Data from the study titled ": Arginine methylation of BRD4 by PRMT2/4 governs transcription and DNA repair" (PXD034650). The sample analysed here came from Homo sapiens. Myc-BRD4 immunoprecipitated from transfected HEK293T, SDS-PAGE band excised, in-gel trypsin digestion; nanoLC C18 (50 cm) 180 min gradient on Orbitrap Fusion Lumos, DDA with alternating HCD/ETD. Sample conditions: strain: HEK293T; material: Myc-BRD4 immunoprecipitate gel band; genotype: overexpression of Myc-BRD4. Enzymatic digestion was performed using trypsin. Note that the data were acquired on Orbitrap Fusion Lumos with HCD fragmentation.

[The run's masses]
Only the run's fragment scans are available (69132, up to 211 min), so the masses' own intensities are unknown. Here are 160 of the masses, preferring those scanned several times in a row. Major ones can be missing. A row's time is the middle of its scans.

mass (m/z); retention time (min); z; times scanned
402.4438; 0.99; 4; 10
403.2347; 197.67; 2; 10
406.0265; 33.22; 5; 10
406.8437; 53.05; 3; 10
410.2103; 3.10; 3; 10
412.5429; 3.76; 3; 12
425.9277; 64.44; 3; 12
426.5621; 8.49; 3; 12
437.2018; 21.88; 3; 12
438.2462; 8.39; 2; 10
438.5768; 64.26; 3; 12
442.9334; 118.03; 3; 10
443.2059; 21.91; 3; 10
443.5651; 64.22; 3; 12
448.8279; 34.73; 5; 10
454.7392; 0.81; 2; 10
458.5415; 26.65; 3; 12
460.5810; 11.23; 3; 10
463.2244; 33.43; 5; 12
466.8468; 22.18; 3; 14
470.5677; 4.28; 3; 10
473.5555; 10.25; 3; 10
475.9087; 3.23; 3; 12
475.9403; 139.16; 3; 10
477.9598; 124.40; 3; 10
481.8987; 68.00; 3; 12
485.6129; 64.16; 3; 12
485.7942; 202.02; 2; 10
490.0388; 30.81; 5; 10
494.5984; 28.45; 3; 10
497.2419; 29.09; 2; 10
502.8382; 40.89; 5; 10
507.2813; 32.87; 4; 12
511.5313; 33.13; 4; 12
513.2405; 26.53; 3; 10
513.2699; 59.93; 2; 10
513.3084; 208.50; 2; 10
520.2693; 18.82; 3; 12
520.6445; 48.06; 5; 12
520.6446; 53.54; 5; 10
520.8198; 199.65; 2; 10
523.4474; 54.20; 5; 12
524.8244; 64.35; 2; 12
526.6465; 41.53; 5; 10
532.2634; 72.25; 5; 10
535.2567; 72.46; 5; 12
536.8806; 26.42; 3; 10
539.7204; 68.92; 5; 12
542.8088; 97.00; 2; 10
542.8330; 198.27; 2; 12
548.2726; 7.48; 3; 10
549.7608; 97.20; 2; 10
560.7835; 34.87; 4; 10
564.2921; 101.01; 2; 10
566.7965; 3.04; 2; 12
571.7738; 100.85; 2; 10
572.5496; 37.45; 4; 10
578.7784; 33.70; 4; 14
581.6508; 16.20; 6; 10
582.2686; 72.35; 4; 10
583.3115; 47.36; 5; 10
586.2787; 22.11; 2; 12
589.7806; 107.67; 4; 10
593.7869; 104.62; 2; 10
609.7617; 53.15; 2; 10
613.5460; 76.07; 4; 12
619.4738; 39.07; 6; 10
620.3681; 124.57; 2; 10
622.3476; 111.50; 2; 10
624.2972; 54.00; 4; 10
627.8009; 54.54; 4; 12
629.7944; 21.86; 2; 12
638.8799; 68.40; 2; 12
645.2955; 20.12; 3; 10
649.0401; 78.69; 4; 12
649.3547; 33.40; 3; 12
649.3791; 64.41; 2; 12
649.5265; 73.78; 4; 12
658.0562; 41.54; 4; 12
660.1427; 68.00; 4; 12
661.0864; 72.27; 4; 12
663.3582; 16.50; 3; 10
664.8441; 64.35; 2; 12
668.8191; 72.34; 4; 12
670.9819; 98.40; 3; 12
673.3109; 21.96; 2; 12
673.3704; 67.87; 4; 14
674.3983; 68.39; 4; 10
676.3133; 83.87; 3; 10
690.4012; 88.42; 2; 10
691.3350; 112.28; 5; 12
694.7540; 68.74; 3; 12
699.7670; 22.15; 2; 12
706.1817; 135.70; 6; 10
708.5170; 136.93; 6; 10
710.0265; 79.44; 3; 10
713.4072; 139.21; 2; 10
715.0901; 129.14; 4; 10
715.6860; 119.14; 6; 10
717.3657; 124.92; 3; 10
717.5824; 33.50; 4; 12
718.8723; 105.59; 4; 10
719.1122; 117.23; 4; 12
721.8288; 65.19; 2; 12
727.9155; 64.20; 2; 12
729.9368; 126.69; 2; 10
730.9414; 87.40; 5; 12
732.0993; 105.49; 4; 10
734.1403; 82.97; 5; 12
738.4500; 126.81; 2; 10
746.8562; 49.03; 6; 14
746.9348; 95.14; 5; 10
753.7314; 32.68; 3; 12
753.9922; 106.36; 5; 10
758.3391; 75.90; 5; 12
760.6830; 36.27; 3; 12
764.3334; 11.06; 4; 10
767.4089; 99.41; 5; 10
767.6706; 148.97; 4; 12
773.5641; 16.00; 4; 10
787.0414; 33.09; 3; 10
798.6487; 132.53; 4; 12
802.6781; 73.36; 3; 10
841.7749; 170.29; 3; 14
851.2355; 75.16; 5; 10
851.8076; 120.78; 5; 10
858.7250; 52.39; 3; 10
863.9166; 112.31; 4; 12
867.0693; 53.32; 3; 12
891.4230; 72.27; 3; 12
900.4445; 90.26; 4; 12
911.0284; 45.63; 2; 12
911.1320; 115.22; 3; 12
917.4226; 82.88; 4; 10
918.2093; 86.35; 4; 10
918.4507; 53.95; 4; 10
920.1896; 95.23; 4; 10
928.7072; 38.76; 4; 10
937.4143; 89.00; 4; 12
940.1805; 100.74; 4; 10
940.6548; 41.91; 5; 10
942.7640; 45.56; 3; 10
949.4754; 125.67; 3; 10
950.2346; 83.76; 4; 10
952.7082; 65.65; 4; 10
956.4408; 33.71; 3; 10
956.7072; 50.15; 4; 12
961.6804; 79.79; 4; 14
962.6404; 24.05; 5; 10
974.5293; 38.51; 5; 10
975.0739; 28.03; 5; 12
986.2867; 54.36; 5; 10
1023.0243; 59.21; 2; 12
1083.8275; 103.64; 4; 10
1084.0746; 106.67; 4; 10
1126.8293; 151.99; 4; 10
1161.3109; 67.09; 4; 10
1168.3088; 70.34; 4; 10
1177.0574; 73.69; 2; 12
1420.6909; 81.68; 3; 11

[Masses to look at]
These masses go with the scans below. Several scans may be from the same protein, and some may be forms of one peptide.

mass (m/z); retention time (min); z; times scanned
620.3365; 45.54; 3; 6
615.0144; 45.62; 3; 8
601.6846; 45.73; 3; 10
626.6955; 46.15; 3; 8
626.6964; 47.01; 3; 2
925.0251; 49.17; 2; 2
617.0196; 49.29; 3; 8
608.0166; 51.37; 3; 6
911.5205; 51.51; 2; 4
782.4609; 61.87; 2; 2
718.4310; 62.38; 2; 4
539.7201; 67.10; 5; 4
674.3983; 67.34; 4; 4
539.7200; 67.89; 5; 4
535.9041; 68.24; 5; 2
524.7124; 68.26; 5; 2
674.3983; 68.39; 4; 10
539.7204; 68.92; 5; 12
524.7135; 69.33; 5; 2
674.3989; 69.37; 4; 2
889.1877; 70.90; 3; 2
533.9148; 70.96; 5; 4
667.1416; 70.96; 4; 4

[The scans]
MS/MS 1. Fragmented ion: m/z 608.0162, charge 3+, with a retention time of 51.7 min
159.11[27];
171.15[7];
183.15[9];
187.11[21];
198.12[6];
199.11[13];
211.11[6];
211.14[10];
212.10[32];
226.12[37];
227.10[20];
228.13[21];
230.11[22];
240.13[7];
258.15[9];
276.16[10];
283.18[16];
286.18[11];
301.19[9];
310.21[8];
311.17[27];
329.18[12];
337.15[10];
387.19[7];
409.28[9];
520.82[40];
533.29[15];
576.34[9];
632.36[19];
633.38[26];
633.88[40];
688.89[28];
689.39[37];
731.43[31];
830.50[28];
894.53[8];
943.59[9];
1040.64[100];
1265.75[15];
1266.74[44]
Best hit: AASVVQPQ(+0.98)PLVVVKEEK
Chance of being right: 0.80
Also possible: AASVVQ(+0.98)PQPLVVVKEEK (prob. 0.20)
Protein: Bromodomain-containing protein 4 (BRD4, O60885)
Ions assigned (best match):
ion	m/z
y(9)	1040.64
y(11)	1266.74
y(11)²⁺	633.88
y(9)²⁺	520.82
y(12)-NH3²⁺	689.39
internal-QP	226.12
b(3)-H2O	212.10
y(6)	731.43
y(12)-H2O²⁺	688.89
y(7)	830.50
b(4)-H2O	311.17
internal-SV-CO	159.11
b(3)	230.11
internal-SV	187.11
internal-VQ	228.13
internal-PQ(+0.98)	227.10
y(5)	632.36
y(4)	533.29
internal-PQ(+0.98)-CO	199.11
b(4)	329.18
internal-SVV	286.18
internal-PL	211.14
y(2)	276.16
y(10)-H2O²⁺	576.34
a(4)	301.19
internal-PL-CO	183.15
internal-PLVV	409.28
y(2)-H2O	258.15
y(8)	943.59
internal-PLV	310.21
y(3)-H2O	387.19
internal-QP-CO	198.12

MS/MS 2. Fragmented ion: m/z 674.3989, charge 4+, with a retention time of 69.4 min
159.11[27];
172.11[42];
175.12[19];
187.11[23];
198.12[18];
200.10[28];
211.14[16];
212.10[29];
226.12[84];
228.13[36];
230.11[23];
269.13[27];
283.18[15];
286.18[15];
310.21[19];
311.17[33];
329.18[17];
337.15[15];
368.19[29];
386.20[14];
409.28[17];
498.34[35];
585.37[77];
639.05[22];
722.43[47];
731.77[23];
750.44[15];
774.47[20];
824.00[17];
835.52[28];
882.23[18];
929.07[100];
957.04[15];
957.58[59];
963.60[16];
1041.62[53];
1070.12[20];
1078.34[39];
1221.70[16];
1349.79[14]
Best hit: (+57.02)-AASVVQPQPLVVVKEEKIHSPIIR
Chance of being right: 0.45
Protein: Bromodomain-containing protein 4 (BRD4, O60885), if the peptide is right
Ions assigned:
ion	m/z
y(16)²⁺	929.07
internal-QP	226.12
y(5)	585.37
y(18)²⁺	1041.62
y(6)	722.43
a(2)	172.11
internal-VQ	228.13
y(4)	498.34
b(4)-H2O	368.19
y(7)	835.52
b(2)	200.10
b(3)-H2O	269.13
internal-SV-CO	159.11
internal-SV	187.11
y(13)²⁺	774.47
internal-PLV	310.21
y(1)	175.12
internal-QP-CO	198.12
internal-PLVV	409.28
y(14)²⁺	824.00
y(10)	1221.70
internal-PL	211.14
y(8)	963.60
internal-SVV	286.18
b(4)	386.20
y(11)	1349.79

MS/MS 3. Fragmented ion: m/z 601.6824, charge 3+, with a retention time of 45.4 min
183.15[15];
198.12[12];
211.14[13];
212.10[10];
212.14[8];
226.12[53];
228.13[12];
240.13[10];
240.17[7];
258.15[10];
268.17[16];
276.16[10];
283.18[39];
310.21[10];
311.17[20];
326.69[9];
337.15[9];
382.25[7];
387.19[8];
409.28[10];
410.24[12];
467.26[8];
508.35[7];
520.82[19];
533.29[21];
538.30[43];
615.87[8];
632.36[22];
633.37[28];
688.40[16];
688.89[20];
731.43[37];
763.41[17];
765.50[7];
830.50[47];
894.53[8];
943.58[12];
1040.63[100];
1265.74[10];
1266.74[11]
Best hit: AAS(-18.01)VVQPQPLVVVKEEK
Chance of being right: 0.70
Protein: Bromodomain-containing protein 4 (BRD4, O60885), if the peptide is right
Ions assigned:
ion	m/z
y(9)	1040.63
internal-QP	226.12
y(7)	830.50
b(6)	538.30
a(4)	283.18
y(6)	731.43
y(11)²⁺	633.37
y(5)	632.36
y(4)	533.29
b(4)	311.17
y(12)-NH3²⁺	688.89
y(9)²⁺	520.82
b(8)	763.41
internal-S(-18.01)VV	268.17
y(12)-H2O²⁺	688.40
internal-PL-CO	183.15
internal-PL	211.14
internal-VQ	228.13
b(5)	410.24
internal-QP-CO	198.12
y(8)	943.58
y(11) isotope	1266.74
y(11)	1265.74
internal-PLVV	409.28
y(2)-H2O	258.15
y(2)	276.16
b(3)	212.10
internal-AS(-18.01)V	240.13
internal-PLV	310.21
y(3)-H2O	387.19
a(5)	382.25

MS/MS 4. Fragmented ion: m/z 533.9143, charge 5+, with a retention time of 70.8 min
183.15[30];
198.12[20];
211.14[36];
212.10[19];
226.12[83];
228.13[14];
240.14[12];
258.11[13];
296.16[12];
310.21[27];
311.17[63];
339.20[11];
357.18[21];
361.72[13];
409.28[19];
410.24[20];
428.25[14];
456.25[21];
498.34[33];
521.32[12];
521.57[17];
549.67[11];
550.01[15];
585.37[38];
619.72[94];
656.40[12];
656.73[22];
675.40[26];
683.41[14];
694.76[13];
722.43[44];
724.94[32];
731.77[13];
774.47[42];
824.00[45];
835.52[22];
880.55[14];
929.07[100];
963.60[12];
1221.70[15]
Best hit: AAS(+27.99)VVQPQPLVVVKEEKIHSPIIR
Chance of being right: 0.40
Also possible: (+27.99)-AASVVQPQPLVVVKEEKIHSPIIR (prob. 0.15)
Protein: Bromodomain-containing protein 4 (BRD4, O60885), if the peptide is right
Ions assigned (best match):
ion	m/z
y(16)²⁺	929.07
y(16)³⁺	619.72
internal-QP	226.12
y(14)²⁺	824.00
y(6)	722.43
y(13)²⁺	774.47
y(5)	585.37
internal-PL	211.14
y(4)	498.34
y(12)²⁺	724.94
internal-PL-CO	183.15
internal-PLV	310.21
y(11)²⁺	675.40
y(7)	835.52
b(5)	456.25
b(4)	357.18
internal-QP-CO	198.12
internal-PLVV	409.28
y(14)³⁺ isotope	550.01
y(10)	1221.70
y(15)²⁺	880.55
a(5)	428.25
internal-VQ	228.13
b(3)	258.11
y(6)²⁺	361.72
y(18)³⁺	694.76
internal-QPL	339.20
y(14)³⁺	549.67

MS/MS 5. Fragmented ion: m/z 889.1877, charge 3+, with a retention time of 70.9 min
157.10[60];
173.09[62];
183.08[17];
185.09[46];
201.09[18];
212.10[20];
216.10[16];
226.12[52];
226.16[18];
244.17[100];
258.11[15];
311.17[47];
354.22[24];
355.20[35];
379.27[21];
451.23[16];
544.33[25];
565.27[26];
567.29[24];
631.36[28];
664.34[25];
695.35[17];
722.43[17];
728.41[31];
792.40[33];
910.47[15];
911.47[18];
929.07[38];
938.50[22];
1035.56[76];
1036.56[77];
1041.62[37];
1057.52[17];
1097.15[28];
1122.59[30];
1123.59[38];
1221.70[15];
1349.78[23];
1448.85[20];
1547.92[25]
Best hit: unassigned

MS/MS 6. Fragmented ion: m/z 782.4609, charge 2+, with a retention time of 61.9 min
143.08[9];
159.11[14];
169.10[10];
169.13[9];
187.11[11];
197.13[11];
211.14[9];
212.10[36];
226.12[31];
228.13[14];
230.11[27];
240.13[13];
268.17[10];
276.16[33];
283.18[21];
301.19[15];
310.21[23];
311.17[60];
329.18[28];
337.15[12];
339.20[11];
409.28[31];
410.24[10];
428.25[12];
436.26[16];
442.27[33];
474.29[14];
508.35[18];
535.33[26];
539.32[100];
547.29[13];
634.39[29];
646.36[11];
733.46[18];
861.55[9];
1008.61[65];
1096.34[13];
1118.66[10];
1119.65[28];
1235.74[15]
Best hit: AASVVQPQPLVVVKE
Chance of being right: 0.99
Protein: Bromodomain-containing protein 4 (BRD4, O60885)
Ions assigned:
ion	m/z
y(9)	1008.61
b(4)-H2O	311.17
b(3)-H2O	212.10
y(2)	276.16
internal-PLVV	409.28
internal-PQPLVV	634.39
b(4)	329.18
y(10)-NH3	1119.65
b(3)	230.11
internal-PQPLV	535.33
internal-PLV	310.21
internal-PLVVV	508.35
internal-PQPL	436.26
a(4)	301.19
y(11)	1235.74
y(4)	474.29
b(5)	428.25
internal-QPL	339.20
y(10)-H2O	1118.66
b(5)-H2O	410.24
b(2)	143.08

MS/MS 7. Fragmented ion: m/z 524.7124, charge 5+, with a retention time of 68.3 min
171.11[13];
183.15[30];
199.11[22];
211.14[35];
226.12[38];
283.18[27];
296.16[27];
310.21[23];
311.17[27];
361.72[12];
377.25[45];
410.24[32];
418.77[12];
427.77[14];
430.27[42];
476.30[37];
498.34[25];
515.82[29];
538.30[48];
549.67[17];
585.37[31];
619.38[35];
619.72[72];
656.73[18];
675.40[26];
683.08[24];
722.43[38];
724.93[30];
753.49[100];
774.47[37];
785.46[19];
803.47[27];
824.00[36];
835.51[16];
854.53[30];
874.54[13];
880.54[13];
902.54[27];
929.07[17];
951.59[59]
Best hit: AAS(-18.01)VVQPQPLVVVKEEKIHSPIIR
Chance of being right: 0.80
Protein: Bromodomain-containing protein 4 (BRD4, O60885), if the peptide is right
Ions assigned:
ion	m/z
y(16)³⁺	619.72
b(6)	538.30
y(6)	722.43
y(13)²⁺	774.47
y(14)²⁺	824.00
b(5)	410.24
y(5)	585.37
y(12)²⁺	724.93
b(4)	311.17
a(4)	283.18
y(11)²⁺	675.40
y(4)	498.34
internal-PLV	310.21
y(16)²⁺	929.07
y(14)³⁺	549.67
y(7)	835.51
y(15)²⁺	880.54
y(6)²⁺	361.72

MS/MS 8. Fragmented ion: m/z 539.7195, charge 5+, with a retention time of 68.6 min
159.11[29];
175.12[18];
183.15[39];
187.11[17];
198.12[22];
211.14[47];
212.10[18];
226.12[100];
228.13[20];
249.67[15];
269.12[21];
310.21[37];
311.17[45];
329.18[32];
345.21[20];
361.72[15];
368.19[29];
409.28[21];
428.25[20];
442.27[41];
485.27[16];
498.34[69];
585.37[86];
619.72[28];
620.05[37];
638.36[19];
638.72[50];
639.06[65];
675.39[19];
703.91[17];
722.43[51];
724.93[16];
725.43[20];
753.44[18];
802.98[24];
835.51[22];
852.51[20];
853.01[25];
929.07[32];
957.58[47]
Best hit: no peptide assigned

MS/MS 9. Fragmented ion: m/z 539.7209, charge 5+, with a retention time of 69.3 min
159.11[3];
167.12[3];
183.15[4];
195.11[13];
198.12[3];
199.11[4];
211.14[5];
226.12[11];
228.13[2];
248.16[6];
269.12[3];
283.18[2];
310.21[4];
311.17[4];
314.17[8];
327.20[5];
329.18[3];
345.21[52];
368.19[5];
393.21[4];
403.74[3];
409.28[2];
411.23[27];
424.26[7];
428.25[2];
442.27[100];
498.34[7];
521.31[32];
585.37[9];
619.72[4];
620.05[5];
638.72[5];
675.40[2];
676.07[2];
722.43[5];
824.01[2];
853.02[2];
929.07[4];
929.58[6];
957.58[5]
Best hit: unassigned

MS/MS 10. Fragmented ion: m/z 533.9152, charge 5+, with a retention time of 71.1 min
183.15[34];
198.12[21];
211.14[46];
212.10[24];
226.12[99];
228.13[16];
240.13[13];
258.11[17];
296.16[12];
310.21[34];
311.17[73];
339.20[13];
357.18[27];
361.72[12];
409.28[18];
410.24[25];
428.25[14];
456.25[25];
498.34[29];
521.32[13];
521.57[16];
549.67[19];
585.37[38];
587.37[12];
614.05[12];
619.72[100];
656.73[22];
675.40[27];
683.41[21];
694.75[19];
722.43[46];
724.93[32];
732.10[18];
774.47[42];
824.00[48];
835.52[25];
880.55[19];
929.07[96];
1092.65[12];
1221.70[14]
Best hit: AAS(+27.99)VVQPQPLVVVKEEKIHSPIIR
Chance of being right: 0.40
Also possible: (+27.99)-AASVVQPQPLVVVKEEKIHSPIIR (prob. 0.15)
Protein: Bromodomain-containing protein 4 (BRD4, O60885), if the peptide is right
Ions assigned (best match):
ion	m/z
y(16)³⁺	619.72
internal-QP	226.12
y(16)²⁺	929.07
y(14)²⁺	824.00
internal-PL	211.14
y(6)	722.43
y(13)²⁺	774.47
y(5)	585.37
internal-PL-CO	183.15
internal-PLV	310.21
y(12)²⁺	724.93
y(4)	498.34
b(4)	357.18
y(11)²⁺	675.40
y(7)	835.52
b(5)	456.25
internal-QP-CO	198.12
y(18)³⁺	694.75
y(15)²⁺	880.55
y(14)³⁺	549.67
internal-PLVV	409.28
b(3)	258.11
internal-VQ	228.13
y(10)	1221.70
a(5)	428.25
internal-QPL	339.20
y(6)²⁺	361.72
y(15)³⁺	587.37
y(9)	1092.65

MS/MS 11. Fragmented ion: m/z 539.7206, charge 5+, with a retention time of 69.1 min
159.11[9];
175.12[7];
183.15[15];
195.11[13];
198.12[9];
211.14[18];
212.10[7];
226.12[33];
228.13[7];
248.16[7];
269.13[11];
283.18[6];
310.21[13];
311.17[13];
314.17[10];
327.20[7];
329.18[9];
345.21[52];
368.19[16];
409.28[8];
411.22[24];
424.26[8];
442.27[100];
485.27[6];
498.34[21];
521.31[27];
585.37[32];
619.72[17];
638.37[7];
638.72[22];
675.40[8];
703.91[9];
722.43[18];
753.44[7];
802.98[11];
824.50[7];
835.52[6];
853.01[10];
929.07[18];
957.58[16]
Best hit: AASVVQPQPLVVVK(+57.02)EEKIHSPIIR
Chance of being right: 0.10
Also possible: AASVVQPQPLVVVKEEK(+57.02)IHSPIIR (prob. 0.10); AASVVQPQPLVVVKE(+57.02)EKIHSPIIR (prob. 0.10); AASVVQPQPLVVVKEE(+57.02)KIHSPIIR (prob. 0.10)
Protein: Bromodomain-containing protein 4 (BRD4, O60885), if the peptide is right
Ions assigned (best match):
ion	m/z
y(5)	585.37
y(16)³⁺	638.72
y(4)	498.34
y(6)	722.43
y(16)²⁺	957.58
b(4)-H2O	311.17
internal-PLV	310.21
y(13)²⁺	802.98
y(11)²⁺	703.91
b(4)	329.18
internal-VVQP	424.26
internal-PLVV	409.28
internal-VVQ	327.20
y(12)²⁺	753.44
b(3)-H2O	212.10
y(1)	175.12
y(7)	835.52

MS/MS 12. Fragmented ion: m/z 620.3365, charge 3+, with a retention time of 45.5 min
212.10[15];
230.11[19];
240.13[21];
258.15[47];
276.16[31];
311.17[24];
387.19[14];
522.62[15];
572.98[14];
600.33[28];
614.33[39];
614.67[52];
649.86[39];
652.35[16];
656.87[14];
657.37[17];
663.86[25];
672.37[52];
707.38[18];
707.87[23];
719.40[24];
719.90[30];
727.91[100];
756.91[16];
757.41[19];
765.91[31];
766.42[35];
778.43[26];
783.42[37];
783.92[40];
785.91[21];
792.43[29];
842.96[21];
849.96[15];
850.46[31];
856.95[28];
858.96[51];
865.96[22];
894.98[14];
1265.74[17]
Best hit: AASVVQPQPLVVVKEEK plus a calcium ion in place of two protons (+37.947 Da), site not determined
Chance of being right: 0.40
Protein: Bromodomain-containing protein 4 (BRD4, O60885), if the peptide is right
Ions assigned:
ion	m/z
precursor-NH3³⁺	614.67
y(15)²⁺	858.96
y(2)-H2O	258.15
b(15)-H2O²⁺ isotope	783.92
precursor-H2O³⁺	614.33
b(15)-H2O²⁺	783.42
y(13)²⁺ isotope	766.42
y(2)	276.16
y(13)²⁺	765.91
y(15)-NH3²⁺	850.46
b(15)²⁺	792.43
b(16)²⁺	856.95
b(4)-H2O	311.17
y(12)-NH3²⁺	707.87
b(3)	230.11
y(13)-H2O²⁺ isotope	757.41
y(12)-H2O²⁺	707.38
y(11)²⁺	652.35
y(13)-H2O²⁺	756.91
b(3)-H2O	212.10
y(15)-H2O²⁺	849.96
y(15)³⁺	572.98

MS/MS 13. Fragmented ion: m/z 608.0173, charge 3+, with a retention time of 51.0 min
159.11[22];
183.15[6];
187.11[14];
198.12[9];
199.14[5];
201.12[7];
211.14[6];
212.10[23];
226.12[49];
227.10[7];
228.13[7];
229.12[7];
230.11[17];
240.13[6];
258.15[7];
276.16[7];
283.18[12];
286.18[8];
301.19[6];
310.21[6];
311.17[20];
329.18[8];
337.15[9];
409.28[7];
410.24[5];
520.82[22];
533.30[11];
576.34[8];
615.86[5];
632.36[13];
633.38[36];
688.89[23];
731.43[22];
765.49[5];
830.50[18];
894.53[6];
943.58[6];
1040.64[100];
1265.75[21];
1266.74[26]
Best hit: AASVVQ(+0.98)PQPLVVVKEEK
Chance of being right: 0.95
Protein: Bromodomain-containing protein 4 (BRD4, O60885)
Ions assigned:
ion	m/z
y(9)	1040.64
internal-PQ	226.12
y(11)²⁺	633.38
y(11) isotope	1266.74
b(3)-H2O	212.10
y(12)-H2O²⁺	688.89
y(9)²⁺	520.82
internal-SV-CO	159.11
y(6)	731.43
y(11)	1265.75
b(4)-H2O	311.17
y(7)	830.50
b(3)	230.11
internal-SV	187.11
y(5)	632.36
y(4)	533.30
internal-PQ-CO	198.12
y(10)-NH3²⁺	576.34
internal-SVV	286.18
b(4)	329.18
internal-Q(+0.98)P	227.10
internal-VQ(+0.98)	229.12
y(2)	276.16
internal-VQ(+0.98)-CO	201.12
y(2)-H2O	258.15
internal-PLVV	409.28
a(4)	301.19
internal-PLV	310.21
y(8)	943.58
internal-PL-CO	183.15
internal-PL	211.14
internal-VV	199.14
b(5)-H2O	410.24

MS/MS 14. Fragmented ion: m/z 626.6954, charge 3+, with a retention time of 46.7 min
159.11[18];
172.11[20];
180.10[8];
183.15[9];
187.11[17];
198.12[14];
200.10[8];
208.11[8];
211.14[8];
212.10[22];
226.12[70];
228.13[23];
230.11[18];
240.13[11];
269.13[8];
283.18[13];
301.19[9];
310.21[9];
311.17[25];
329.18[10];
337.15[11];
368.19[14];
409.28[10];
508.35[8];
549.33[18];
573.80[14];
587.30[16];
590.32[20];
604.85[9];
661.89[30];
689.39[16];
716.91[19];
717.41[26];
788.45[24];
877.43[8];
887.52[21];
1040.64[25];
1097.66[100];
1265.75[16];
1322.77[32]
Best hit: AASVVQPQPLVVVKEEK(+57.02)
Chance of being right: 0.20
Also possible: AASVVQPQPLVVVK(+57.02)EEK (prob. 0.20); AASVVQPQPLVVVKEE(+57.02)K (prob. 0.15); AASVVQPQPLVVVKE(+57.02)EK (prob. 0.15)
Protein: Bromodomain-containing protein 4 (BRD4, O60885), if the peptide is right
Ions assigned (best match):
ion	m/z
y(9)	1097.66
internal-QP	226.12
y(11)	1322.77
y(11)²⁺	661.89
y(12)-NH3²⁺	717.41
b(4)-H2O	311.17
y(6)	788.45
internal-VQ	228.13
b(3)-H2O	212.10
y(7)	887.52
y(4)	590.32
y(12)-H2O²⁺	716.91
y(9)²⁺	549.33
b(3)	230.11
y(1)-NH3	187.11
y(5)	689.39
internal-QP-CO	198.12
internal-PLVV	409.28
b(4)	329.18
a(4)	301.19
internal-PLV	310.21
y(10)-NH3²⁺	604.85
internal-PL-CO	183.15
internal-PLVVV	508.35
internal-PL	211.14

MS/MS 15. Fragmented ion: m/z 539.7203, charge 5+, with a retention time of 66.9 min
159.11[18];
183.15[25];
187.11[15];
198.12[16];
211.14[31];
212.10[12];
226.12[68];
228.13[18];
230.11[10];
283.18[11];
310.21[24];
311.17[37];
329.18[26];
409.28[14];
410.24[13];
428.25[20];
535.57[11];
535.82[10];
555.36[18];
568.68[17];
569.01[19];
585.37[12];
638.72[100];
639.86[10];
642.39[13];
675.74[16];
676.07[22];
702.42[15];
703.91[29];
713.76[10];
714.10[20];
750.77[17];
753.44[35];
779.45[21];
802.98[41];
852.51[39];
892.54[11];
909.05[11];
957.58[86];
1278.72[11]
Best hit: no peptide assigned

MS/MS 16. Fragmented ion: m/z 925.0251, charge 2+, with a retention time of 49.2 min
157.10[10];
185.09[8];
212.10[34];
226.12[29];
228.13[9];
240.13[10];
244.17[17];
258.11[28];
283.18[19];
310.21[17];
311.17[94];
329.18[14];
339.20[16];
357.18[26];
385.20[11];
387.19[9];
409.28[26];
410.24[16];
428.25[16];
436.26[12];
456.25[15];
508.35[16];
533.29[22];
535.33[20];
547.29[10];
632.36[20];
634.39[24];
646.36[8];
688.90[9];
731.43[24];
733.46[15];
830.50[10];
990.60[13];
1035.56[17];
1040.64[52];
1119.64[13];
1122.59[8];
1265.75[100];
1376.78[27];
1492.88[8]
Against scan 13, the neutral mass is about 27.01 Da heavier. Shared peaks include that scan's y(4), y(5), y(6), y(7), y(9) and y(11).
Best hit: (+27.99)-AASVVQPQPLVVVKEEK
Chance of being right: 0.55
Also possible: AAS(+27.99)VVQPQPLVVVKEEK (prob. 0.30)
Protein: Bromodomain-containing protein 4 (BRD4, O60885)
Ions assigned (best match):
ion	m/z
y(11)	1265.75
y(9)	1040.64
internal-QP	226.12
b(3)	258.11
y(12)-NH3	1376.78
b(4)	357.18
internal-PLVV	409.28
y(6)	731.43
internal-PQPLVV	634.39
y(4)	533.29
y(5)	632.36
internal-PQPLV	535.33
internal-PLV	310.21
a(5)	428.25
internal-QPL	339.20
internal-PLVVV	508.35
b(5)	456.25
a(4)	329.18
internal-PQPL	436.26
y(7)	830.50
internal-VQ	228.13
y(12)-NH3²⁺	688.90
y(3)-H2O	387.19
y(13)	1492.88

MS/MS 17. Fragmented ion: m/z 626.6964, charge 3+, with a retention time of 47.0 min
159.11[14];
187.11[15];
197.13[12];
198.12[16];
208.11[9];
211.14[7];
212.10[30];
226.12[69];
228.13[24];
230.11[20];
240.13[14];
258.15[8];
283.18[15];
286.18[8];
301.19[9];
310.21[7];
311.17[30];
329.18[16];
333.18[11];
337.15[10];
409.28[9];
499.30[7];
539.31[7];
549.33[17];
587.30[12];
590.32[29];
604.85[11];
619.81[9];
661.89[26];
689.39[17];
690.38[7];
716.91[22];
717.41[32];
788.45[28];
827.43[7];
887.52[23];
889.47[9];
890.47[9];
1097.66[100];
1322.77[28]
Best hit: AASVVQPQPLVVVKEEK(+57.02)
Chance of being right: 0.30
Also possible: AASVVQPQPLVVVKEE(+57.02)K (prob. 0.25); AASVVQPQPLVVVK(+57.02)EEK (prob. 0.10); AASVVQPQPLVVVKE(+57.02)EK (prob. 0.10)
Protein: Bromodomain-containing protein 4 (BRD4, O60885), if the peptide is right
Ions assigned (best match):
ion	m/z
y(9)	1097.66
internal-QP	226.12
y(12)-NH3²⁺	717.41
b(3)-H2O	212.10
b(4)-H2O	311.17
y(4)	590.32
y(6)	788.45
y(11)	1322.77
y(11)²⁺	661.89
internal-VQ	228.13
y(7)	887.52
y(12)-H2O²⁺	716.91
b(3)	230.11
y(9)²⁺	549.33
y(5)	689.39
b(4)	329.18
internal-QP-CO	198.12
y(1)-NH3	187.11
internal-KE-H2O	240.13
y(2)	333.18
y(10)-NH3²⁺	604.85
internal-PLVV	409.28
a(4)	301.19
internal-SVV	286.18
internal-KE	258.15
internal-PLV	310.21
internal-PL	211.14

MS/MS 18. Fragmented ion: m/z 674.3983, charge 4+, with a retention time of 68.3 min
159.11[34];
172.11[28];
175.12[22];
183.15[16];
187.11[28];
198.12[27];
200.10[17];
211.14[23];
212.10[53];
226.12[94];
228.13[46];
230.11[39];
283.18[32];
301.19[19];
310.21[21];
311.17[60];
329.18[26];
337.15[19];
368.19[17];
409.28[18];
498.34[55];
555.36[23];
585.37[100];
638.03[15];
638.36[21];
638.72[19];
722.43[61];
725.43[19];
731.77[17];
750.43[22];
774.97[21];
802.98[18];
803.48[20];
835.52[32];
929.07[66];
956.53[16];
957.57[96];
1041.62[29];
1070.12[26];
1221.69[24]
Best hit: AASVVQPQPLVVVK(+57.02)EEKIHSPIIR
Chance of being right: 0.30
Protein: Bromodomain-containing protein 4 (BRD4, O60885), if the peptide is right
Ions assigned:
ion	m/z
y(5)	585.37
y(16)²⁺	957.57
internal-QP	226.12
y(6)	722.43
b(4)-H2O	311.17
y(4)	498.34
b(3)-H2O	212.10
internal-VQ	228.13
b(3)	230.11
internal-SV-CO	159.11
y(7)	835.52
internal-SV	187.11
internal-QP-CO	198.12
b(4)	329.18
y(10)	1221.69
internal-PL	211.14
y(1)	175.12
internal-PLV	310.21
y(13)²⁺ isotope	803.48
y(16)³⁺	638.72
a(4)	301.19
y(13)²⁺	802.98
internal-PLVV	409.28
internal-PL-CO	183.15

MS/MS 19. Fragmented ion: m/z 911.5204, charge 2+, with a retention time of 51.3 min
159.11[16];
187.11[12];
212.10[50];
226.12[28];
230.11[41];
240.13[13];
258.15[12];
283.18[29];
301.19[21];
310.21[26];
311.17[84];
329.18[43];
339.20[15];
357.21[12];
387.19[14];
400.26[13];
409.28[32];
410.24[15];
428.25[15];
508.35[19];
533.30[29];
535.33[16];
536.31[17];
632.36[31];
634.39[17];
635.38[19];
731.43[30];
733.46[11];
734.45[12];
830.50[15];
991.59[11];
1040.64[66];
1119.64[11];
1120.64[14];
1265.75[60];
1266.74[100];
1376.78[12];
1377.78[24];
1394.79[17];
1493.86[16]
The same neutral mass as scan 13, in a different charge state and at about the same time. A modification may sit on another residue here, which would move the fragments between the two sites. Recurring here: that scan's b(3), b(4), y(4), y(5), y(6), y(7) and y(9).
Best hit: AASVVQPQ(+0.98)PLVVVKEEK
Chance of being right: 0.75
Also possible: AASVVQ(+0.98)PQPLVVVKEEK (prob. 0.20)
Protein: Bromodomain-containing protein 4 (BRD4, O60885)
Ions assigned (best match):
ion	m/z
y(11)	1266.74
b(4)-H2O	311.17
y(9)	1040.64
b(3)-H2O	212.10
b(4)	329.18
b(3)	230.11
internal-PLVV	409.28
y(5)	632.36
y(6)	731.43
y(4)	533.30
internal-QP	226.12
internal-PLV	310.21
y(12)-NH3	1377.78
a(4)	301.19
internal-PLVVV	508.35
internal-PQ(+0.98)PLVV	635.38
y(12)	1394.79
internal-PQ(+0.98)PLV	536.31
y(13)	1493.86
internal-SV-CO	159.11
internal-VKE-H2O	339.20
y(7)	830.50
b(5)-H2O	410.24
b(5)	428.25
y(3)-H2O	387.19
a(5)	400.26
internal-SV	187.11
internal-VKE	357.21
y(12)-H2O	1376.78
y(2)-H2O	258.15

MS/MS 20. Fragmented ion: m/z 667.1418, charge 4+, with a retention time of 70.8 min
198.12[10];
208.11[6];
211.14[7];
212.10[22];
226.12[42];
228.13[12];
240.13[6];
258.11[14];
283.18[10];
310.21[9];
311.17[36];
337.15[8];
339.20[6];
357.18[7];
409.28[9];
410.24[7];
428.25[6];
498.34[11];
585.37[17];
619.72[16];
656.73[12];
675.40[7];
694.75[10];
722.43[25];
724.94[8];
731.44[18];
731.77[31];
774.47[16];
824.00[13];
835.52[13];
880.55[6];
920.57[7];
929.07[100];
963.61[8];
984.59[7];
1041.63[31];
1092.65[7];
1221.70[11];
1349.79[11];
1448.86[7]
Best hit: (+27.99)-AASVVQPQPLVVVKEEKIHSPIIR
Chance of being right: 0.15
Also possible: AAS(+27.99)VVQPQPLVVVKEEKIHSPIIR (prob. 0.15)
Protein: Bromodomain-containing protein 4 (BRD4, O60885), if the peptide is right
Ions assigned (best match):
ion	m/z
y(16)²⁺	929.07
internal-QP	226.12
y(18)²⁺	1041.63
y(6)	722.43
y(5)	585.37
y(13)²⁺	774.47
y(16)³⁺	619.72
b(3)	258.11
y(7)	835.52
y(14)²⁺	824.00
internal-VQ	228.13
y(10)	1221.70
y(4)	498.34
y(11)	1349.79
internal-QP-CO	198.12
y(18)³⁺	694.75
internal-PLVV	409.28
internal-PLV	310.21
y(12)²⁺	724.94
y(8)	963.61
internal-PL	211.14
b(4)	357.18
y(11)²⁺	675.40
y(9)	1092.65
y(12)	1448.86
y(17)-NH3²⁺	984.59
y(16)-NH3²⁺	920.57
y(15)²⁺	880.55
internal-QPL	339.20

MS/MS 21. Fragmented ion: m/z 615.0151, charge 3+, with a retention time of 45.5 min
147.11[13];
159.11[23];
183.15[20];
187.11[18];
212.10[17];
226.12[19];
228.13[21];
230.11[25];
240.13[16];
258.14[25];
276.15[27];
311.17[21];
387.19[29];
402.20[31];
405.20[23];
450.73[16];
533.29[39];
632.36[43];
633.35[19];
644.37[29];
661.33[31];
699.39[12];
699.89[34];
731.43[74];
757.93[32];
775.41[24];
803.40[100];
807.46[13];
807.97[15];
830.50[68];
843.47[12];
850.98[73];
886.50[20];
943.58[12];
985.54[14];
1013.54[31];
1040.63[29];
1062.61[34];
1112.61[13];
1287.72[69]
Best hit: unknown

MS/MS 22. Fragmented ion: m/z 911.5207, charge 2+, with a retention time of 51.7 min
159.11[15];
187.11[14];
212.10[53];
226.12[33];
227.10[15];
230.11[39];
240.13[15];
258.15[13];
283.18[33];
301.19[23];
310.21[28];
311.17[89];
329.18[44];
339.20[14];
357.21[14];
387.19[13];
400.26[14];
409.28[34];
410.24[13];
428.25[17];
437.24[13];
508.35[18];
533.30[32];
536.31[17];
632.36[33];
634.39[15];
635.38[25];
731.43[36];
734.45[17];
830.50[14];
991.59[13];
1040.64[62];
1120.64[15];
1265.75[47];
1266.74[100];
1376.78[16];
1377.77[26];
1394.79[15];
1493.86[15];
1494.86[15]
The same neutral mass as scan 13, at another charge. A modification may sit on another residue here, which would move the fragments between the two sites. Shared peaks include that scan's b(3), b(4), y(4), y(5), y(6), y(7) and y(9).
Best hit: AASVVQPQ(+0.98)PLVVVKEEK
Chance of being right: 0.80
Also possible: AASVVQ(+0.98)PQPLVVVKEEK (prob. 0.15)
Protein: Bromodomain-containing protein 4 (BRD4, O60885)
Ions assigned (best match):
ion	m/z
y(11)	1266.74
b(4)-H2O	311.17
y(9)	1040.64
b(3)-H2O	212.10
b(4)	329.18
b(3)	230.11
y(6)	731.43
internal-PLVV	409.28
internal-QP	226.12
y(5)	632.36
y(4)	533.30
internal-PLV	310.21
y(12)-NH3	1377.77
internal-PQ(+0.98)PLVV	635.38
a(4)	301.19
internal-PLVVV	508.35
internal-PQ(+0.98)PLV	536.31
b(5)	428.25
y(12)-H2O	1376.78
internal-PQ(+0.98)	227.10
y(13) isotope	1494.86
y(13)	1493.86
y(12)	1394.79
internal-SV-CO	159.11
internal-VKE	357.21
a(5)	400.26
internal-SV	187.11
internal-VKE-H2O	339.20
y(7)	830.50
y(2)-H2O	258.15
y(3)-H2O	387.19
internal-PQ(+0.98)PL	437.24
b(5)-H2O	410.24

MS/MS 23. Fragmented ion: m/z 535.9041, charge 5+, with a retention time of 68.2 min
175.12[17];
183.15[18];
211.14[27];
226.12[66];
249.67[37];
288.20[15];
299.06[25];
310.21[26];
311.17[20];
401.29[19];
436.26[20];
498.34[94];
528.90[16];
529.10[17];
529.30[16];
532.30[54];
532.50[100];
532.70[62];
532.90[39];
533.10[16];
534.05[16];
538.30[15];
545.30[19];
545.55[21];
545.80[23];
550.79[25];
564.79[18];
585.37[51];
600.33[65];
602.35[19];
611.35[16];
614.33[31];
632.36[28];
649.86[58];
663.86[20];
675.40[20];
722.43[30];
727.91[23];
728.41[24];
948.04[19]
Best hit: no peptide assigned

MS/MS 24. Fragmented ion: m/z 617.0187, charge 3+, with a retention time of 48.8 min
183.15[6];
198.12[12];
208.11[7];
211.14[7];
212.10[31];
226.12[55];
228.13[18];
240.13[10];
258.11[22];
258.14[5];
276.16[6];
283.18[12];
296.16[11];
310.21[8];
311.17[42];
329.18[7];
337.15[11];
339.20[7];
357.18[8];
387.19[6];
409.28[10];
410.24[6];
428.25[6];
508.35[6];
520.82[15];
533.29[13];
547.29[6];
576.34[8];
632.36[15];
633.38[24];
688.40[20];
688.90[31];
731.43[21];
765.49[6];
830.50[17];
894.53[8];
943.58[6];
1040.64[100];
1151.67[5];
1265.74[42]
Best hit: no reliable match

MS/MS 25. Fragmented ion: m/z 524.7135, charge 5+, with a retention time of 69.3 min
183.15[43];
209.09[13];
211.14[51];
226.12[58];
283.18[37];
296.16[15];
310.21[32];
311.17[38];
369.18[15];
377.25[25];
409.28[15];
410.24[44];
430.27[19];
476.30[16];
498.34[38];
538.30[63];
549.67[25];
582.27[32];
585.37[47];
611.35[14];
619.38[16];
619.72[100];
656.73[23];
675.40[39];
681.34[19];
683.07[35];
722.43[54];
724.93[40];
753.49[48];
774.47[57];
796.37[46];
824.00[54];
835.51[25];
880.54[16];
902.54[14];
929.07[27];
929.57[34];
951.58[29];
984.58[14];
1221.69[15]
Best hit: AAS(-18.01)VVQPQPLVVVKEEKIHSPIIR
Chance of being right: 0.80
Protein: Bromodomain-containing protein 4 (BRD4, O60885), if the peptide is right
Ions assigned:
ion	m/z
y(16)³⁺	619.72
b(6)	538.30
internal-QP	226.12
y(13)²⁺	774.47
y(14)²⁺	824.00
y(6)	722.43
internal-PL	211.14
y(5)	585.37
b(5)	410.24
internal-PL-CO	183.15
y(12)²⁺	724.93
y(11)²⁺	675.40
b(4)	311.17
y(4)	498.34
a(4)	283.18
y(16)²⁺ isotope	929.57
internal-PLV	310.21
y(16)²⁺	929.07
y(14)³⁺	549.67
y(7)	835.51
y(15)²⁺	880.54
y(10)	1221.69
internal-PLVV	409.28
y(10)²⁺	611.35
y(17)-NH3²⁺	984.58

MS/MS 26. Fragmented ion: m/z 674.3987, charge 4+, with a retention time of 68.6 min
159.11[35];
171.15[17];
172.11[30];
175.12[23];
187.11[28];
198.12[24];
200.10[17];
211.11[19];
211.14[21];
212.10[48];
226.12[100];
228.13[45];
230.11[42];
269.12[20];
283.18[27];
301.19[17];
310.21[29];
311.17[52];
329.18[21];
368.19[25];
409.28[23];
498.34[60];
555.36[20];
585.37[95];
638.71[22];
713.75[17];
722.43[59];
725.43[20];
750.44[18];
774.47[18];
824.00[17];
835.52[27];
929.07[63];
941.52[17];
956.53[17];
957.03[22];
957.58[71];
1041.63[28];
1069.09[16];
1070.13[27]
Best hit: no peptide assigned

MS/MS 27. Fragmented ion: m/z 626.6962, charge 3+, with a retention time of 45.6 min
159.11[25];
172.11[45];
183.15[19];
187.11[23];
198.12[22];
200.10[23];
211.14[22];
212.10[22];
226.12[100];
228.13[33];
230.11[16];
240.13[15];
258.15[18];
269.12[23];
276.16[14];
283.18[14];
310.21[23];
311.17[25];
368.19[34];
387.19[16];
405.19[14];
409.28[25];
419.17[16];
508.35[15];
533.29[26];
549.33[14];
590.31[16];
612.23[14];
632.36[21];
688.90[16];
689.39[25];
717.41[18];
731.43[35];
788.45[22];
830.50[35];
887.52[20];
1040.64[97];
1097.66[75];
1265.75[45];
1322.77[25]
Best hit: (+57.02)-AASVVQPQPLVVVKEEK
Chance of being right: 0.40
Also possible: AASVVQPQPLVVVK(+57.02)EEK (prob. 0.20)
Protein: Bromodomain-containing protein 4 (BRD4, O60885), if the peptide is right
Ions assigned (best match):
ion	m/z
internal-QP	226.12
y(9)	1040.64
a(2)	172.11
y(11)	1265.75
y(7)	830.50
y(6)	731.43
b(4)-H2O	368.19
internal-VQ	228.13
y(4)	533.29
internal-SV-CO	159.11
internal-PLVV	409.28
b(2)	200.10
internal-PLV	310.21
b(3)-H2O	269.12
internal-SV	187.11
internal-QP-CO	198.12
internal-PL	211.14
y(5)	632.36
internal-PL-CO	183.15
y(2)-H2O	258.15
y(3)-H2O	387.19
y(12)-NH3²⁺	688.90
internal-PLVVV	508.35
y(2)	276.16

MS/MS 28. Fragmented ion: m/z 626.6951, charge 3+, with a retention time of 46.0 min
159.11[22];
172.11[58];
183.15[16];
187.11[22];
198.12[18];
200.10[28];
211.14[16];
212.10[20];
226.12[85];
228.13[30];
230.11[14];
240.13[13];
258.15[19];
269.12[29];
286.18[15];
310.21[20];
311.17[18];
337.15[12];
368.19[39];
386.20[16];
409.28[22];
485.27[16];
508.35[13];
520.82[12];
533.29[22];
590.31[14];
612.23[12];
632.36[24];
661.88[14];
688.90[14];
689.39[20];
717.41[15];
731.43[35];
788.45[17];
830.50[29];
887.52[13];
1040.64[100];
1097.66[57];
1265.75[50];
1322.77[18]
Relative to scan 13, the neutral mass is about 56.03 Da heavier. Recurring here: scan 13's y(4), y(5), y(6), y(7), y(9), y(9)²⁺ and y(11).
Best hit: (+57.02)-AASVVQPQPLVVVKEEK
Chance of being right: 0.70
Protein: Bromodomain-containing protein 4 (BRD4, O60885), if the peptide is right
Ions assigned:
ion	m/z
y(9)	1040.64
internal-QP	226.12
a(2)	172.11
y(11)	1265.75
b(4)-H2O	368.19
y(6)	731.43
internal-VQ	228.13
b(3)-H2O	269.12
y(7)	830.50
b(2)	200.10
y(5)	632.36
internal-PLVV	409.28
internal-SV	187.11
internal-SV-CO	159.11
y(4)	533.29
internal-PLV	310.21
y(2)-H2O	258.15
internal-QP-CO	198.12
b(5)	485.27
internal-PL-CO	183.15
internal-PL	211.14
b(4)	386.20
internal-SVV	286.18
y(12)-NH3²⁺	688.90
internal-PLVVV	508.35
y(9)²⁺	520.82

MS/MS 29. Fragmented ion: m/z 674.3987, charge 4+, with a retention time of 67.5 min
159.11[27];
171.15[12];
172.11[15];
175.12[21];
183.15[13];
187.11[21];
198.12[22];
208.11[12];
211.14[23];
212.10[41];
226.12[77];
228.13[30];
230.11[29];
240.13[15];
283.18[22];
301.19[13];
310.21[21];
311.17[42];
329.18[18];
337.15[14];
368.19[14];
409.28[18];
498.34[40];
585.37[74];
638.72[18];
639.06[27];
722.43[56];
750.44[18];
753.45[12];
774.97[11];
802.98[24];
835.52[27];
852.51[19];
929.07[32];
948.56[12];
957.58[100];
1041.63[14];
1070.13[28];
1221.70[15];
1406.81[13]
Against scan 6, this peptide measures about 1130.66 Da heavier. Recurring here: that scan's b(3) and b(4). Shifted by that mass: scan 6's y(2) to 1406.81 (y(11) here).
Best hit: AASVVQPQPLVVVK(+57.02)EEKIHSPIIR
Chance of being right: 0.75
Also possible: AASVVQPQPLVVVKEEK(+57.02)IHSPIIR (prob. 0.05); AASVVQPQPLVVVKE(+57.02)EKIHSPIIR (prob. 0.05); AASVVQPQPLVVVKEE(+57.02)KIHSPIIR (prob. 0.05)
Protein: Bromodomain-containing protein 4 (BRD4, O60885)
Ions assigned (best match):
ion	m/z
y(16)²⁺	957.58
internal-QP	226.12
y(5)	585.37
y(6)	722.43
b(4)-H2O	311.17
b(3)-H2O	212.10
y(4)	498.34
internal-VQ	228.13
b(3)	230.11
y(18)²⁺	1070.13
y(7)	835.52
y(16)³⁺ isotope	639.06
internal-SV-CO	159.11
y(13)²⁺	802.98
internal-PL	211.14
internal-QP-CO	198.12
internal-PLV	310.21
y(1)	175.12
internal-SV	187.11
y(14)²⁺	852.51
internal-PLVV	409.28
y(16)³⁺	638.72
b(4)	329.18
y(10)	1221.70
internal-PL-CO	183.15
y(11)	1406.81
a(4)	301.19
y(12)²⁺	753.45

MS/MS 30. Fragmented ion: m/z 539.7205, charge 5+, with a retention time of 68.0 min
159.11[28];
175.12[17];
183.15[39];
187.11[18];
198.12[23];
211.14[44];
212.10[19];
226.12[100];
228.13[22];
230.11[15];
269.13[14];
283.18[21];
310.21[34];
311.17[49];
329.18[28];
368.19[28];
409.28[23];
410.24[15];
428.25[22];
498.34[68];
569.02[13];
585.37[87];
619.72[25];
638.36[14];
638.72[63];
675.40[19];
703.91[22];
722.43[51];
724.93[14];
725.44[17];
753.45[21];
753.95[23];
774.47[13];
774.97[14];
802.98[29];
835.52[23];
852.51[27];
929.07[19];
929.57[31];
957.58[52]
Best hit: AASVVQPQPLVVVK(+57.02)EEKIHSPIIR
Chance of being right: 0.20
Also possible: AASVVQPQPLVVVKEEK(+57.02)IHSPIIR (prob. 0.20); AASVVQPQPLVVVKE(+57.02)EKIHSPIIR (prob. 0.15); AASVVQPQPLVVVKEE(+57.02)KIHSPIIR (prob. 0.15)
Protein: Bromodomain-containing protein 4 (BRD4, O60885), if the peptide is right
Ions assigned (best match):
ion	m/z
internal-QP	226.12
y(5)	585.37
y(4)	498.34
y(16)³⁺	638.72
y(16)²⁺	957.58
y(6)	722.43
b(4)-H2O	311.17
internal-PL	211.14
internal-PL-CO	183.15
internal-PLV	310.21
y(13)²⁺	802.98
internal-SV-CO	159.11
b(4)	329.18
y(14)²⁺	852.51
y(7)	835.52
internal-QP-CO	198.12
internal-PLVV	409.28
y(12)²⁺ isotope	753.95
b(5)	428.25
y(11)²⁺	703.91
internal-VQ	228.13
y(12)²⁺	753.45
b(3)-H2O	212.10
internal-SV	187.11
y(1)	175.12
b(3)	230.11
b(5)-H2O	410.24

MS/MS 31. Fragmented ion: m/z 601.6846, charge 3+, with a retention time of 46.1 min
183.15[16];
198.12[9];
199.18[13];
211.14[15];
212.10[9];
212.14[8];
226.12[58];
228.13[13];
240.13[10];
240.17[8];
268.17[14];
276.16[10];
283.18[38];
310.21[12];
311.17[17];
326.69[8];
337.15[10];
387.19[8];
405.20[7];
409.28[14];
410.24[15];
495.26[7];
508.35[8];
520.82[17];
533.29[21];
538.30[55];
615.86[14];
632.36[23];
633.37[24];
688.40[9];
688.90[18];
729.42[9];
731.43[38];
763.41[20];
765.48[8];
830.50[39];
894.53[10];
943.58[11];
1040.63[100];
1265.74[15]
Against scan 13, this peptide measures about 19.00 Da lighter. Shared peaks include scan 13's y(5), y(6), y(7), y(8), y(9), y(9)²⁺, y(11) and y(11)²⁺.
Best hit: AAS(-18.01)VVQPQPLVVVKEEK
Chance of being right: 0.80
Protein: Bromodomain-containing protein 4 (BRD4, O60885), if the peptide is right
Ions assigned:
ion	m/z
y(9)	1040.63
internal-QP	226.12
b(6)	538.30
y(7)	830.50
y(6)	731.43
a(4)	283.18
y(11)²⁺	633.37
y(5)	632.36
y(4)	533.29
b(8)	763.41
y(12)-NH3²⁺	688.90
b(4)	311.17
y(9)²⁺	520.82
internal-PL-CO	183.15
internal-PL	211.14
y(11)	1265.74
b(5)	410.24
internal-S(-18.01)VV	268.17
internal-PLVV	409.28
internal-VQ	228.13
internal-PLV	310.21
y(8)	943.58
internal-AS(-18.01)V	240.13
y(2)	276.16
internal-QP-CO	198.12
y(12)-H2O²⁺	688.40
b(3)	212.10
y(3)-H2O	387.19
internal-PLVVV	508.35
y(3)	405.20

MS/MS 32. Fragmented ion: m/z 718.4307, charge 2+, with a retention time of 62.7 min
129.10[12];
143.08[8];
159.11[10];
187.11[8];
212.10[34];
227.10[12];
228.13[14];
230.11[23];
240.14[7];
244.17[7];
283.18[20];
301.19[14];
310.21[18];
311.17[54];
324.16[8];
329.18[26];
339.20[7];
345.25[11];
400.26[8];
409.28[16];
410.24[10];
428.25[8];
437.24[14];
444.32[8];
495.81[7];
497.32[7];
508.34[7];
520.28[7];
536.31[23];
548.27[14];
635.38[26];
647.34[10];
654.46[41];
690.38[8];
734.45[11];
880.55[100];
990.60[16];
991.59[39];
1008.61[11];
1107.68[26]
Compared with scan 13, this peptide measures about 386.18 Da lighter. Shared peaks include that scan's b(3) and b(4). Shifted by that mass: that scan's y(6) to 345.25 (y(3) here), y(7) to 444.32 (y(4) here), y(9) to 654.46 (y(6) here).
Best hit: AASVVQPQ(+0.98)PLVVVK
Chance of being right: 0.98
Protein: Bromodomain-containing protein 4 (BRD4, O60885)
Ions assigned:
ion	m/z
y(8)	880.55
b(4)-H2O	311.17
y(6)	654.46
y(9)-NH3	991.59
b(3)-H2O	212.10
internal-PQ(+0.98)PLVV	635.38
y(10)	1107.68
b(4)	329.18
internal-PQ(+0.98)PLV	536.31
b(3)	230.11
internal-PLV	310.21
internal-PLVV	409.28
a(4)	301.19
internal-VQ	228.13
internal-PQ(+0.98)PL	437.24
internal-PQ(+0.98)	227.10
y(1)-H2O	129.10
y(3)	345.25
y(9)	1008.61
internal-SV-CO	159.11
b(5)-H2O	410.24
internal-SV	187.11
b(2)	143.08
y(4)	444.32
internal-PQ(+0.98)P	324.16
b(5)	428.25
a(5)	400.26

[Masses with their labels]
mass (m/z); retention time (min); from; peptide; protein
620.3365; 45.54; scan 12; AASVVQPQPLVVVKEEK with a calcium ion in place of two protons (+37.947 Da); the site is not settled (only a guess); BRD4, if the peptide is right
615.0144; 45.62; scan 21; unlabelled; -
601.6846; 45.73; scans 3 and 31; AAS(-18.01)VVQPQPLVVVKEEK (uncertain); BRD4, if the peptide is right
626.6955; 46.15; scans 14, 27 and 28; (+57.02)-AASVVQPQPLVVVKEEK (uncertain); BRD4, if the peptide is right
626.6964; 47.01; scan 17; AASVVQPQPLVVVKEEK(+57.02) (only a guess); BRD4, if the peptide is right
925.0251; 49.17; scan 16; (+27.99)-AASVVQPQPLVVVKEEK (site uncertain); BRD4
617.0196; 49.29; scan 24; unlabelled; -
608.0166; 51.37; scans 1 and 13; AASVVQ(+0.98)PQPLVVVKEEK; BRD4
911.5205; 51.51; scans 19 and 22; AASVVQPQ(+0.98)PLVVVKEEK (site uncertain); BRD4
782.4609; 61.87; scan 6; AASVVQPQPLVVVKE; BRD4
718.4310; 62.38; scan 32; AASVVQPQ(+0.98)PLVVVK; BRD4
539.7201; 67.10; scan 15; unlabelled; -
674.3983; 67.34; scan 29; AASVVQPQPLVVVK(+57.02)EEKIHSPIIR (site uncertain); BRD4
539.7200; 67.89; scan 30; AASVVQPQPLVVVK(+57.02)EEKIHSPIIR (only a guess); BRD4, if the peptide is right
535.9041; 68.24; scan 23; unlabelled; -
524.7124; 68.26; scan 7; AAS(-18.01)VVQPQPLVVVKEEKIHSPIIR (uncertain); BRD4, if the peptide is right
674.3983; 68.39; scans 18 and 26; AASVVQPQPLVVVK(+57.02)EEKIHSPIIR (only a guess); BRD4, if the peptide is right
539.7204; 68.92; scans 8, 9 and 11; AASVVQPQPLVVVK(+57.02)EEKIHSPIIR (only a guess); BRD4, if the peptide is right
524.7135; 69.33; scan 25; AAS(-18.01)VVQPQPLVVVKEEKIHSPIIR (uncertain); BRD4, if the peptide is right
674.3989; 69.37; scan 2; (+57.02)-AASVVQPQPLVVVKEEKIHSPIIR (only a guess); BRD4, if the peptide is right
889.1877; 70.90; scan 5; unlabelled; -
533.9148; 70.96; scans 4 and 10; AAS(+27.99)VVQPQPLVVVKEEKIHSPIIR (only a guess); BRD4, if the peptide is right
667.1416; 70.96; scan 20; (+27.99)-AASVVQPQPLVVVKEEKIHSPIIR (only a guess); BRD4, if the peptide is right

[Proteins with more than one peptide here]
- Scans 1, 6, 13, 16, 19, 22, 29 and 32: 4 peptides of Bromodomain-containing protein 4 (BRD4, O60885). These scans cover residues 1098-1121 of its 1362 residues. Scans 2, 3, 4, 7, 10, 11, 12, 14, 17, 18, 20, 25, 27, 28, 30 and 31 may belong here too.